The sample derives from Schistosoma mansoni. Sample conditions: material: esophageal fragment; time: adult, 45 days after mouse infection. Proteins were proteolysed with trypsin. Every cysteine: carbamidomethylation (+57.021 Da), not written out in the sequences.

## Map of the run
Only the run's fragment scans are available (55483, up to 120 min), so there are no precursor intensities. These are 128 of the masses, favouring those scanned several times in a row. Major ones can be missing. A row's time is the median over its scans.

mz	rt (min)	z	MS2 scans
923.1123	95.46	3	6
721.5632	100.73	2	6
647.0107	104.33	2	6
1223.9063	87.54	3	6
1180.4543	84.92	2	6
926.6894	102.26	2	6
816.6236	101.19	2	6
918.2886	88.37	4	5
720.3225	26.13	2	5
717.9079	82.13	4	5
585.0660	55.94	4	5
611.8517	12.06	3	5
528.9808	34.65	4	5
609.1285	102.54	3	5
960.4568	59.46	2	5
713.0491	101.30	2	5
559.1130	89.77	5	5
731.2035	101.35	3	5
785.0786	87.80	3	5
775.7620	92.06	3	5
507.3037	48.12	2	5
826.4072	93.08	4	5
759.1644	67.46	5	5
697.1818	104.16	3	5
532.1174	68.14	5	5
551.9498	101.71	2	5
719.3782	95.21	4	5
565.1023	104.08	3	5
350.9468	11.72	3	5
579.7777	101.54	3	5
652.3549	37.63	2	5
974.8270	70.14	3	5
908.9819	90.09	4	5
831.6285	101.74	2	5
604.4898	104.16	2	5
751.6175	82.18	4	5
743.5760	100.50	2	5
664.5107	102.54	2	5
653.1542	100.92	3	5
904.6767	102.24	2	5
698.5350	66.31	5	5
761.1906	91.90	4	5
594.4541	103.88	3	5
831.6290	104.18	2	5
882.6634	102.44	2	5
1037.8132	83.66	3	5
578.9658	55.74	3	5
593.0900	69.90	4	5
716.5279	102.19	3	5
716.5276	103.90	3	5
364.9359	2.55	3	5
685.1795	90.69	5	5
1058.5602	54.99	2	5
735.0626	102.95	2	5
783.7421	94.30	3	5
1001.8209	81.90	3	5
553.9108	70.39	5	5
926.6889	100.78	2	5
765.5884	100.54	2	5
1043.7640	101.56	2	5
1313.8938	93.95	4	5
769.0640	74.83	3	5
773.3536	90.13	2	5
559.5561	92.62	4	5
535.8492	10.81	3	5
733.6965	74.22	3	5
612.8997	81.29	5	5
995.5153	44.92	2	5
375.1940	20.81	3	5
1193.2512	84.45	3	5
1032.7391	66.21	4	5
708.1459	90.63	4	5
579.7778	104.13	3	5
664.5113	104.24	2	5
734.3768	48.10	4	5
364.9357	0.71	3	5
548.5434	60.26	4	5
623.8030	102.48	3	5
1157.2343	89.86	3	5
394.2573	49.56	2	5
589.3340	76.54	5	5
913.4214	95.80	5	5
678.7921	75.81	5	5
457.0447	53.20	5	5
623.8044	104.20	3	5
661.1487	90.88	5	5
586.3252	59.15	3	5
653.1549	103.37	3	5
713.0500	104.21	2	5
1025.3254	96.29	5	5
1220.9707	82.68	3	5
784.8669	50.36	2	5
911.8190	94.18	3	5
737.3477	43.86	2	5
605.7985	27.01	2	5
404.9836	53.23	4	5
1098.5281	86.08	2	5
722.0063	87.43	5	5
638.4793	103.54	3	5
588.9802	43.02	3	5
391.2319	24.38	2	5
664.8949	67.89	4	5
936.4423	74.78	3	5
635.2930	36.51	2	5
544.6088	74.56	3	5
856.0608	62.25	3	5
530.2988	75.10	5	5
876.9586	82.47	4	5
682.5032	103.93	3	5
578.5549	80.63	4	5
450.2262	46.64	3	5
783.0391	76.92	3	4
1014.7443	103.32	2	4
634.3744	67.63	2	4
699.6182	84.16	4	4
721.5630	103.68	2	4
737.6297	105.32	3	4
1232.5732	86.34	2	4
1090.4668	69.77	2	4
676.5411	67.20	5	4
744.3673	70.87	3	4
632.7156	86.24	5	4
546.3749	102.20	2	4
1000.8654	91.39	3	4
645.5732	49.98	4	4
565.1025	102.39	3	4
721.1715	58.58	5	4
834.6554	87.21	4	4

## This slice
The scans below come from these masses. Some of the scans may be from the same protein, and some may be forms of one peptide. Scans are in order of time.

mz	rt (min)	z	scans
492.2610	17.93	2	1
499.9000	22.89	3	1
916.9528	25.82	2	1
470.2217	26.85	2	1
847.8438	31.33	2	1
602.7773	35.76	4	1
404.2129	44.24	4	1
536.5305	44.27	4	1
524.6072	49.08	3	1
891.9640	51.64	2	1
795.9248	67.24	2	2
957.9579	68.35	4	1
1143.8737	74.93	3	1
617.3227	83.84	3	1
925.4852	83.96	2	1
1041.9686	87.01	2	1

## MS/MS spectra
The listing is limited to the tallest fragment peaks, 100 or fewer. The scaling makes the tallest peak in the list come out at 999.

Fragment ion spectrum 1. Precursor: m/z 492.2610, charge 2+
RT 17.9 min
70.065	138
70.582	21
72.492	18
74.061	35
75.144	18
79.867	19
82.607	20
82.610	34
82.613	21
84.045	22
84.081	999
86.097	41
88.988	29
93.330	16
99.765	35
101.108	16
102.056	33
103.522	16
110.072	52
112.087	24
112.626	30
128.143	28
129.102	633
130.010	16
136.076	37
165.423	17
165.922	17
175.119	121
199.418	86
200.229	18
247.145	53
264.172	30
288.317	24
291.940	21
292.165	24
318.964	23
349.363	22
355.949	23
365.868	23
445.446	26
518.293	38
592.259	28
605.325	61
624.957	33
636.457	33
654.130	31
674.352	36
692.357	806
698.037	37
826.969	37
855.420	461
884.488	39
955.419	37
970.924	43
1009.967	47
Call: KYSSTIER - 0.99
From: Myeloid-derived growth factor (A0A5K4F7H2)
Ion assignments: y1 at 175.119; y4 at 518.293; y5 at 605.325; y6 at 692.357; y7 at 855.420; b2 at 292.165; y6-H2O at 674.352; a1 at 101.108; a2 at 264.172; immonium T at 74.061; immonium E-H2O at 84.045; immonium K-NH3 at 84.081; immonium L/I at 86.097; immonium E at 102.056; immonium R-NH3 at 112.087; immonium Y at 136.076

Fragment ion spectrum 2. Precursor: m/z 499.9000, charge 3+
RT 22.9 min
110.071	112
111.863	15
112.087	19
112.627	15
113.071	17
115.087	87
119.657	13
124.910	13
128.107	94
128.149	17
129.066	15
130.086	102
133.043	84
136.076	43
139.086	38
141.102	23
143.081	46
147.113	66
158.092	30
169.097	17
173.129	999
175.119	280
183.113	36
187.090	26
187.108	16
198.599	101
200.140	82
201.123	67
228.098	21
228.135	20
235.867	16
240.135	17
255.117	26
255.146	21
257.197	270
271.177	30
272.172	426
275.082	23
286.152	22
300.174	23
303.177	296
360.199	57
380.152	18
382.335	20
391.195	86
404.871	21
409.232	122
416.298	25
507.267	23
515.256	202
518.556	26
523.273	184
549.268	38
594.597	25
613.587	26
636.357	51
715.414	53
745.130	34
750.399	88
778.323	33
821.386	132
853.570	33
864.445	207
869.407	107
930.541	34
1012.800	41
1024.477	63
Call: SIDGTCNNLNHPR - 0.99
From: Peroxidase (A0A5K4F4L5)
Ion assignments: y1 at 175.119; y2 at 272.172; y3 at 409.232; y4 at 523.273; y5 at 636.357; y6 at 750.399; y7 at 864.445; y8 at 1024.477; b2 at 201.123; y1-NH3 at 158.092; y2-NH3 at 255.146; b2-H2O at 183.113; a2 at 173.129; internal-NL-CO at 200.140; internal-NL at 228.135; internal-CN at 275.082; immonium H at 110.071; immonium R-NH3 at 112.087; immonium C(cam) at 133.043

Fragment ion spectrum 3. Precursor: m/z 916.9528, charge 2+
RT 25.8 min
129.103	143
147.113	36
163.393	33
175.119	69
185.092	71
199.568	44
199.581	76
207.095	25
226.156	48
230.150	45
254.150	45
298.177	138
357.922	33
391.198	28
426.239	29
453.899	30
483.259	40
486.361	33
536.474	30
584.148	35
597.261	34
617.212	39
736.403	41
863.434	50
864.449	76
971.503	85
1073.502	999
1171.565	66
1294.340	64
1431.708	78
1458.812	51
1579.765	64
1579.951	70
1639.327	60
Call: unassigned

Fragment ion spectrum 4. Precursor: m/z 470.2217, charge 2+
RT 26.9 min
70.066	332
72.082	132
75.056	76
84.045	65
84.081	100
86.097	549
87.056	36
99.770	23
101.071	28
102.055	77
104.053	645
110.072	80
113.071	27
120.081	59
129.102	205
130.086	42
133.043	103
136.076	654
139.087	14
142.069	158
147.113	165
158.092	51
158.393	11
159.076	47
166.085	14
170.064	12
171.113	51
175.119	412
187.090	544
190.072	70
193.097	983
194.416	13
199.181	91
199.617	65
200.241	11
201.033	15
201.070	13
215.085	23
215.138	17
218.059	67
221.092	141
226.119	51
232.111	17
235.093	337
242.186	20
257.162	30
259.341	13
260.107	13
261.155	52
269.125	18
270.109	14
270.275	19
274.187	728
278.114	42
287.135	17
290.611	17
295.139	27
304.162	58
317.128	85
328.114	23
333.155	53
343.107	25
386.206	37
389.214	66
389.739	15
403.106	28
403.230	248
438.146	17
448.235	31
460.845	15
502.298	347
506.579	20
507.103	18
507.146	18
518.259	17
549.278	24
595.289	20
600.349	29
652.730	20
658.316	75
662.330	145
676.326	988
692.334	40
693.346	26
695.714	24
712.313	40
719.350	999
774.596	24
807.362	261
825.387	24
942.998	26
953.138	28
Call: GYGCVVER - 0.99
From: Myeloid-derived growth factor (A0A5K4F7H2)
Ion assignments: y1 at 175.119; y2 at 304.162; y3 at 403.230; y4 at 502.298; y5 at 662.330; y6 at 719.350; b2 at 221.092; b3 at 278.114; b4 at 438.146; y1-NH3 at 158.092; y2-NH3 at 287.135; y3-NH3 at 386.206; a2 at 193.097; internal-GCV at 317.128; immonium V at 72.082; immonium E-H2O at 84.045; immonium E at 102.055; immonium C(cam) at 133.043; immonium Y at 136.076

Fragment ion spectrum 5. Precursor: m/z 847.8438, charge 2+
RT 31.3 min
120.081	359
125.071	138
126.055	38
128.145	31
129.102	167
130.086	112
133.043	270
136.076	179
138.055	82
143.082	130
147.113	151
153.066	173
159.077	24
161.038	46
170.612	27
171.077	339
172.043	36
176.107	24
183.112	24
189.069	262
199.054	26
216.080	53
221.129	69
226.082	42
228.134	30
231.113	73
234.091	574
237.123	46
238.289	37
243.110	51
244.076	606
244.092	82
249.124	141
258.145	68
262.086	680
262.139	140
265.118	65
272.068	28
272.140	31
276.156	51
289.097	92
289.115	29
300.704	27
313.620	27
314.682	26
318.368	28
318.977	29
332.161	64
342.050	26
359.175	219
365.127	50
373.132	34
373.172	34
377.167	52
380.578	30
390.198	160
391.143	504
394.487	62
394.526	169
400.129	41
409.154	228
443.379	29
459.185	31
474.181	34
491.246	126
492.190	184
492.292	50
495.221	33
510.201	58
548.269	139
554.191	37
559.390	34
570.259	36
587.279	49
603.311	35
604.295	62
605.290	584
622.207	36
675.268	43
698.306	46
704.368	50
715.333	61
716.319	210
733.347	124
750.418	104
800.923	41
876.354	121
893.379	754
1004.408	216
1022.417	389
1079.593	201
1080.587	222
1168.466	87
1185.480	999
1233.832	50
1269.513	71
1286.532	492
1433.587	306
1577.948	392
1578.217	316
Call: CTFTYECQGGTNEK - 0.99
From: Myeloid-derived growth factor (A0A5K4F7H2)
Ion assignments: y1 at 147.113; y2 at 276.156; y3 at 390.198; y4 at 491.246; y5 at 548.269; y6 at 605.290; y7 at 733.347; y8 at 893.379; y9 at 1022.417; y10 at 1185.480; y11 at 1286.532; b2 at 262.086; b3 at 409.154; b4 at 510.201; y1-H2O at 129.102; y1-NH3 at 130.086; y2-H2O at 258.145; y3-NH3 at 373.172; y6-H2O at 587.279; y7-H2O at 715.333; y7-NH3 at 716.319; y8-NH3 at 876.354; y9-H2O at 1004.408; y10-NH3 at 1168.466; y11-NH3 at 1269.513; b2-H2O at 244.076; b3-H2O at 391.143; b4-H2O at 492.190; a1 at 133.043; a2 at 234.091; internal-GT at 159.077; internal-TF-CO at 221.129; internal-NE-H2O at 226.082; internal-TF-H2O at 231.113; internal-TY-CO at 237.123; internal-QGG at 243.110; internal-NE at 244.092; internal-TF at 249.124; internal-TY at 265.118; internal-CQ at 289.097; internal-TYEC at 554.191; immonium F at 120.081; immonium Y at 136.076

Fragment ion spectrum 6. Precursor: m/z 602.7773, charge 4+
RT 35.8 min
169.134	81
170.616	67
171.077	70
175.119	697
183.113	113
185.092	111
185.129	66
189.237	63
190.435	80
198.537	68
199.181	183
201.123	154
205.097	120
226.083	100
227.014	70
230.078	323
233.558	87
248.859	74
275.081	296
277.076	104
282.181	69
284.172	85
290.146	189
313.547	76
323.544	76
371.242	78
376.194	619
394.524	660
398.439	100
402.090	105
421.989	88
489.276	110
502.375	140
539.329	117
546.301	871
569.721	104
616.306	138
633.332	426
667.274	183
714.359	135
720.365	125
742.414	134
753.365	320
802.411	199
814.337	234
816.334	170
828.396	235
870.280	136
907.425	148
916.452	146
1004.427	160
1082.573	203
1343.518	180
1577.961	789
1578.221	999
Call: FGLSNHCTSPHTFSNSSGINSR picked at isotope +1 - 0.90
From: Putative nebulin (A0A5K4ESH2)
Ion assignments: y1 at 175.119; y3 at 376.194; y4 at 489.276; y5 at 546.301; y6 at 633.332; y7 at 720.365; b2 at 205.097; b9 at 1004.427; y6-NH3 at 616.306

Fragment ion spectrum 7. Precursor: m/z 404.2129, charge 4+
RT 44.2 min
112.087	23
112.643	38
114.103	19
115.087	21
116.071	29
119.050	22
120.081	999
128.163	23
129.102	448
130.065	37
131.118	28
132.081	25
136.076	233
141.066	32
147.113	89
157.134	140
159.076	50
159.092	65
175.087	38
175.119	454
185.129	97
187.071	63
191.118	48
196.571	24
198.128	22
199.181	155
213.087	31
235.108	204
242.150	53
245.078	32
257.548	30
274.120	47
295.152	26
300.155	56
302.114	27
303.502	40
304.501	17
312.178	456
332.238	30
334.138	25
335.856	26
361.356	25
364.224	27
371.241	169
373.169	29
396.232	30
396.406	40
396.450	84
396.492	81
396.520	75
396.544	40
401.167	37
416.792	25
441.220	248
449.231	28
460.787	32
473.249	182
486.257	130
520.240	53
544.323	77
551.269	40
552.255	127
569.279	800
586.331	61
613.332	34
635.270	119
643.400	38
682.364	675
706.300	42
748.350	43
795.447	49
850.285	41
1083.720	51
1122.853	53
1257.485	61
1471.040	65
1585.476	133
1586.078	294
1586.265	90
Call: IKEDFDALLQEHR - 0.99
From: ELKS/RAB6-interacting/CAST family member 2 (A0A5K4FCC9)
Ion assignments: y1 at 175.119; y2 at 312.178; y3 at 441.220; y4 at 569.279; y5 at 682.364; y6 at 795.447; b4 at 486.257; b6 at 748.350; y2-NH3 at 295.152; y4-H2O at 551.269; y4-NH3 at 552.255; internal-AL-CO at 157.134; internal-DA-CO at 159.076; internal-AL at 185.129; internal-DA at 187.071; internal-LQ at 242.150; internal-ED at 245.078; internal-DAL at 300.155; internal-FDA at 334.138; internal-KED at 373.169; internal-KEDF at 520.240; immonium R-NH3 at 112.087; immonium F at 120.081

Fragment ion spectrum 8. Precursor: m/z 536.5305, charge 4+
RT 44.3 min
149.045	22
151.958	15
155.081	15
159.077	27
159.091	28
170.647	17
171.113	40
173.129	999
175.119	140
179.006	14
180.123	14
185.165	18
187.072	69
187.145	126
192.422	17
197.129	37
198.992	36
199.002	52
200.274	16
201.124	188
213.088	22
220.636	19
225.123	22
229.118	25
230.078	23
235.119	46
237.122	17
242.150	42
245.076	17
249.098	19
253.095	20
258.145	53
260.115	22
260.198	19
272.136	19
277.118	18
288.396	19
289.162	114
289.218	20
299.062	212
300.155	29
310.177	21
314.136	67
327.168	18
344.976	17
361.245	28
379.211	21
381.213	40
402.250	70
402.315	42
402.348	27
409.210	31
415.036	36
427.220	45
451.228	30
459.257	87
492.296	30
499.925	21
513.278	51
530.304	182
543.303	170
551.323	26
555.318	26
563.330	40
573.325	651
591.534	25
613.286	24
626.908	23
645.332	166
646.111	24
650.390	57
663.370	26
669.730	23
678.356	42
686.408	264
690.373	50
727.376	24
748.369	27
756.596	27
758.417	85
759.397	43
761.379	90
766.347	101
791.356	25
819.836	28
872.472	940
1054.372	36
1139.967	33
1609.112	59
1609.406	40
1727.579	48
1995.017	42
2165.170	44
Call: ASHNEVQHLQLQLDQLNR - 0.90
From: ELKS/RAB6-interacting/CAST family member 2 (A0A5K4FCC9)
Ion assignments: y1 at 175.119; y2 at 289.162; y3 at 402.250; y4 at 530.304; y5 at 645.332; y6 at 758.417; b2 at 159.077; b7 at 766.347; y2-NH3 at 272.136; y4-NH3 at 513.278

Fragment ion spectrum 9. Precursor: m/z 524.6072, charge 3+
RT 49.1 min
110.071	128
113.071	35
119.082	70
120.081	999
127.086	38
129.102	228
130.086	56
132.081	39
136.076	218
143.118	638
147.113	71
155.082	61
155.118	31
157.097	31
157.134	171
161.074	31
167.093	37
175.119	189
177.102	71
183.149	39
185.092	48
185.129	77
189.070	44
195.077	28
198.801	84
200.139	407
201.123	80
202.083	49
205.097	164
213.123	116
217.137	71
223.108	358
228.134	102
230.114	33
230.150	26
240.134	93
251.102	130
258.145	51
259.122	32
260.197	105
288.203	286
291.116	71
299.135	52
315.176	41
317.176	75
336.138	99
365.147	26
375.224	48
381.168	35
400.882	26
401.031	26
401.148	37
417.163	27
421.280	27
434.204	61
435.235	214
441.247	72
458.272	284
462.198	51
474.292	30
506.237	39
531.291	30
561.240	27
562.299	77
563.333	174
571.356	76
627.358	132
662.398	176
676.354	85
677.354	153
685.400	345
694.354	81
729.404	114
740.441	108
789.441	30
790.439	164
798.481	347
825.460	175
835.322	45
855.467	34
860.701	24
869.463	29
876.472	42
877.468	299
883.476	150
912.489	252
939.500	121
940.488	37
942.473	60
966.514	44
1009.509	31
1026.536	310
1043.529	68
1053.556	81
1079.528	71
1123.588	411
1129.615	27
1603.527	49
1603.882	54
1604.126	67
Call: FGMLPSNYVKPYR - 0.99
From: Putative nebulin (A0A5K4ESH2)
Ion assignments: y1 at 175.119; y3 at 435.235; y4 at 563.333; y5 at 662.398; y6 at 825.460; y7 at 939.500; y8 at 1026.536; y9 at 1123.588; y9^2 at 562.299; b2 at 205.097; b3 at 336.138; y8-NH3 at 1009.509; a2 at 177.102; internal-PSN at 299.135; internal-SNY at 365.147; internal-PSNY at 462.198; immonium F at 120.081; immonium Y at 136.076

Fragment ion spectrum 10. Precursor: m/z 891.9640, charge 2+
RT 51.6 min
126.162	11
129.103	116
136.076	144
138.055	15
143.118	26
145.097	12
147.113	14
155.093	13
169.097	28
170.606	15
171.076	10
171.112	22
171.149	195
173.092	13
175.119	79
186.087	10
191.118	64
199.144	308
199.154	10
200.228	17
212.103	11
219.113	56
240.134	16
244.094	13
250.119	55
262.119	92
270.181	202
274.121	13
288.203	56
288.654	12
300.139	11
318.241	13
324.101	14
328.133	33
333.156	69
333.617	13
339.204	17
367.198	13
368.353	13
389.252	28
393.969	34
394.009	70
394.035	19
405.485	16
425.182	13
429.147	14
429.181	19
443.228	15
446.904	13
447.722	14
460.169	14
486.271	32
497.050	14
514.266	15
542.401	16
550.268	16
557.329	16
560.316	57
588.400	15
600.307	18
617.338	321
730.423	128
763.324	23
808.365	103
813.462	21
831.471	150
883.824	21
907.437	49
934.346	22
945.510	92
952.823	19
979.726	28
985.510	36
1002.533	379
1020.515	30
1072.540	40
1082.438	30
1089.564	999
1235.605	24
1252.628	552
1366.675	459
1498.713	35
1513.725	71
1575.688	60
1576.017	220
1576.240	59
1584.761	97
Call: VVAFNYSGNTLGGNTLR - 0.99
From: MAM domain-containing protein (A0A5K4F892)
Ion assignments: y1 at 175.119; y2 at 288.203; y3 at 389.252; y5 at 560.316; y6 at 617.338; y7 at 730.423; y8 at 831.471; y9 at 945.510; y10 at 1002.533; y11 at 1089.564; y12 at 1252.628; y13 at 1366.675; b2 at 199.144; b3 at 270.181; y4-NH3 at 486.271; y6-NH3 at 600.307; y8-H2O at 813.462; y10-NH3 at 985.510; y11-NH3 at 1072.540; y12-NH3 at 1235.605; b5-NH3 at 514.266; a2 at 171.149; internal-VA-CO at 143.118; internal-VA at 171.112; internal-AF-CO at 191.118; internal-AF at 219.113; internal-FN at 262.119; internal-AFN at 333.156; internal-FNY at 425.182; immonium Y at 136.076

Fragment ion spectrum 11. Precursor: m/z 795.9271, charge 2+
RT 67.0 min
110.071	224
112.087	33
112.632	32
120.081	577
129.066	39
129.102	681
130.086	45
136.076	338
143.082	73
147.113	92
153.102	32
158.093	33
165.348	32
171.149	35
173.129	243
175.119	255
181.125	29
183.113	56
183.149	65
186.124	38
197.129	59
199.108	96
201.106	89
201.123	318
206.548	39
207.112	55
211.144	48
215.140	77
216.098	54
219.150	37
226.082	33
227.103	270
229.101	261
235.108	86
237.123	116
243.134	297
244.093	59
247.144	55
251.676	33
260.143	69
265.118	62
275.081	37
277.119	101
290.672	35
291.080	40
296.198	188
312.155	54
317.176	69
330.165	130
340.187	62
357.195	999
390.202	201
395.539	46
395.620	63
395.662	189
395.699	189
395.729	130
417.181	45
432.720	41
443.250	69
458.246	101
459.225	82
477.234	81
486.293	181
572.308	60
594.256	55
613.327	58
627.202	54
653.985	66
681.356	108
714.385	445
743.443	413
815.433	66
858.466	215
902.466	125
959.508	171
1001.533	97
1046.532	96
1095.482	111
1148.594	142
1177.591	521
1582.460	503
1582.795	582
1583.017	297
Call: LSLEFVSTPMKPEL - 0.99
From: Myeloid-derived growth factor (A0A5K4F7H2)
Ion assignments: y4 at 486.293; y6 at 714.385; y7 at 815.433; y8 at 902.466; y9 at 1001.533; y10 at 1148.594; b2 at 201.123; b4 at 443.250; y2-H2O at 243.134; y3-H2O at 340.187; b2-H2O at 183.113; b3-H2O at 296.198; b5-H2O at 572.308; a2 at 173.129; internal-SLE-H2O at 312.155; internal-SLE at 330.165; internal-PMK at 357.195; internal-LEF at 390.202; internal-STPM at 417.181; internal-TPMK at 458.246; internal-SLEF at 477.234; immonium F at 120.081

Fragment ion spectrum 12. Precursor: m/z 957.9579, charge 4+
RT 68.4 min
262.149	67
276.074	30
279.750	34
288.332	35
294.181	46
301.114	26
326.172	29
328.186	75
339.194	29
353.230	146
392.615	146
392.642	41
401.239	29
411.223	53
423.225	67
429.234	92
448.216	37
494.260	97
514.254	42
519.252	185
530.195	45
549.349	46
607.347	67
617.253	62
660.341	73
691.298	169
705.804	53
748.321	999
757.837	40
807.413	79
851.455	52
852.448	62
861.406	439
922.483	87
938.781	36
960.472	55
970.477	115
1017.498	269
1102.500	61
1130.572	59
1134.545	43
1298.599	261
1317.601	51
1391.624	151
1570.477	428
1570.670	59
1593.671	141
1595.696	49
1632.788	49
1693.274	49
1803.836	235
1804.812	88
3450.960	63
Call: LDVTPPVEALSASAFGNNNQPLSDEEYYFNKNER - 0.90
From: Myeloid-derived growth factor (A0A5K4F7H2)
Ion assignments: y5 at 660.341; y6 at 807.413; y7 at 970.477; y10 at 1391.624; y12 at 1593.671; y14 at 1803.836; b3 at 328.186; b4 at 429.234; b8 at 851.455; b9 at 922.483; b4-H2O at 411.223; a4 at 401.239

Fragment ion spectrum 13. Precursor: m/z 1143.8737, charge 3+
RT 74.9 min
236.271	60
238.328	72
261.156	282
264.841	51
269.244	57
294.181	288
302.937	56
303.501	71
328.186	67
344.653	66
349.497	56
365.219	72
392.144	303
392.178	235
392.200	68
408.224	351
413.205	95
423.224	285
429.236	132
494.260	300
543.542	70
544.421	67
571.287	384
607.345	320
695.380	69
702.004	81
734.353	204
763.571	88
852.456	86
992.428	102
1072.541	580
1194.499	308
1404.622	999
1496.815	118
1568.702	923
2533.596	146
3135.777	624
Compared with scan 12, this peptide measures about 399.20 Da lighter. Recurring here: that scan's b3 and b4. Moved by the same mass: scan 12's y7 to 571.287 (y4 here), y10 to 992.428 (y7 here), y14 to 1404.622 (y11 here).
Call: LDVTPPVEALSASAFGNNNQPLSDEEYYFNK - 0.90
From: Myeloid-derived growth factor (A0A5K4F7H2)
Ion assignments: y2 at 261.156; y3 at 408.224; y4 at 571.287; y5 at 734.353; y7 at 992.428; y9 at 1194.499; y11 at 1404.622; b3 at 328.186; b4 at 429.236; internal-PPV at 294.181; internal-DVTP at 413.205; internal-PPVE at 423.224; internal-PPVEA at 494.260; internal-PPVEAL at 607.345

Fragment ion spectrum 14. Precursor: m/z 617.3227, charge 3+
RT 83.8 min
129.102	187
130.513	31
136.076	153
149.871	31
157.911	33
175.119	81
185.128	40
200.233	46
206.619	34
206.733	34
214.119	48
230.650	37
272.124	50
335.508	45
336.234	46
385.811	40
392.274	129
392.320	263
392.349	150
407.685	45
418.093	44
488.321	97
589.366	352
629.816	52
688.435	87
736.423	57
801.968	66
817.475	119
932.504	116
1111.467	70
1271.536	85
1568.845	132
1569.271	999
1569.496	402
Call: AAEVYEAAIDEVTSILR - 0.90
From: Peroxidase (A0A5K4F4L5)
Ion assignments: y1 at 175.119; y4 at 488.321; y5 at 589.366; y6 at 688.435; y7 at 817.475; y8 at 932.504; b3 at 272.124; immonium Y at 136.076

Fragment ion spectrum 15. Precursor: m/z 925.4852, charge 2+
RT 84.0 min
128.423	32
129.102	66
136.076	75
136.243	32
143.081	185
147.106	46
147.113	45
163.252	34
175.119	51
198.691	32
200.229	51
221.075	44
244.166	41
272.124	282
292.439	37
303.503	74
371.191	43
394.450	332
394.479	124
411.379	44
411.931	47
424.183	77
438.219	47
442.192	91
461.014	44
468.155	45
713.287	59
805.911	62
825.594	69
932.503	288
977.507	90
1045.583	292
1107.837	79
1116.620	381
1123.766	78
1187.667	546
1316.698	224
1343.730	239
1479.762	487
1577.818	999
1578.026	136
Same neutral mass as scan 14, at another charge and at about the same time. Shared peaks include scan 14's b3, y1 and y8.
Call: AAEVYEAAIDEVTSILR - 0.99
From: Peroxidase (A0A5K4F4L5)
Ion assignments: y1 at 175.119; y8 at 932.503; y9 at 1045.583; y10 at 1116.620; y11 at 1187.667; y12 at 1316.698; y13 at 1479.762; b2 at 143.081; b3 at 272.124; b4 at 371.191; immonium Y at 136.076

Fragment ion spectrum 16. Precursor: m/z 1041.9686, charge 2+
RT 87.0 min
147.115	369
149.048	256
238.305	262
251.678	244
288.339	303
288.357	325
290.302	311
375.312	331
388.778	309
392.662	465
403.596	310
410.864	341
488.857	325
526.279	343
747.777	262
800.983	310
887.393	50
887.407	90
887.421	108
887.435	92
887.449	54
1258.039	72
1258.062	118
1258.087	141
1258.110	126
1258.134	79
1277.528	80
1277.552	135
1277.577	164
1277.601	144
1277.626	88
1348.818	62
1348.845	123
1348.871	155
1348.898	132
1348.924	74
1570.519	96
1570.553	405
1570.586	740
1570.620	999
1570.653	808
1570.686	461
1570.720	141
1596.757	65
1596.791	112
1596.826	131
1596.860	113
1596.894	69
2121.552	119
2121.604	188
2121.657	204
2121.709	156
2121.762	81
Call: no reliable match

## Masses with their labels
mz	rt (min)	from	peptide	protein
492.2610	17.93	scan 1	KYSSTIER	Myeloid-derived growth factor (A0A5K4F7H2)
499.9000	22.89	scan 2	SIDGTCNNLNHPR	Peroxidase (A0A5K4F4L5)
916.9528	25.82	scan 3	not assigned	-
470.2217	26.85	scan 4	GYGCVVER	Myeloid-derived growth factor (A0A5K4F7H2)
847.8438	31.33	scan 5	CTFTYECQGGTNEK	Myeloid-derived growth factor (A0A5K4F7H2)
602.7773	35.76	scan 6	FGLSNHCTSPHTFSNSSGINSR picked at isotope +1	Putative nebulin (A0A5K4ESH2)
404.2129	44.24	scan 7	IKEDFDALLQEHR	ELKS/RAB6-interacting/CAST family member 2 (A0A5K4FCC9)
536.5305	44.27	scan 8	ASHNEVQHLQLQLDQLNR	ELKS/RAB6-interacting/CAST family member 2 (A0A5K4FCC9)
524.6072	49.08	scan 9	FGMLPSNYVKPYR	Putative nebulin (A0A5K4ESH2)
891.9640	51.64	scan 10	VVAFNYSGNTLGGNTLR	MAM domain-containing protein (A0A5K4F892)
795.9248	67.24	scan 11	LSLEFVSTPMKPEL	Myeloid-derived growth factor (A0A5K4F7H2)
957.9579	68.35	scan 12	LDVTPPVEALSASAFGNNNQPLSDEEYYFNKNER	Myeloid-derived growth factor (A0A5K4F7H2)
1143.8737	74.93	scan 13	LDVTPPVEALSASAFGNNNQPLSDEEYYFNK	Myeloid-derived growth factor (A0A5K4F7H2)
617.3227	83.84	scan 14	AAEVYEAAIDEVTSILR	Peroxidase (A0A5K4F4L5)
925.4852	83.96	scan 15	AAEVYEAAIDEVTSILR	Peroxidase (A0A5K4F4L5)
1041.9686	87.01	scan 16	not assigned	-

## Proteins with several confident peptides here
- Scans 1, 4, 5, 11, 12 and 13: 6 peptides of Myeloid-derived growth factor (A0A5K4F7H2). These scans cover residues 34-41, 46-59, 72-79, 94-127 and 143-156 of its 156 residues.
- Scans 2, 14 and 15: 2 peptides of Peroxidase (A0A5K4F4L5). These scans cover residues 604-620 and 692-704 of its 1412 residues.
- Scans 6 and 9: 2 peptides of Putative nebulin (A0A5K4ESH2). These scans cover residues 161-182 and 320-332 of its 332 residues.
- Scans 7 and 8: 2 peptides of ELKS/RAB6-interacting/CAST family member 2 (A0A5K4FCC9). These scans cover residues 470-482 and 2047-2064 of its 2398 residues.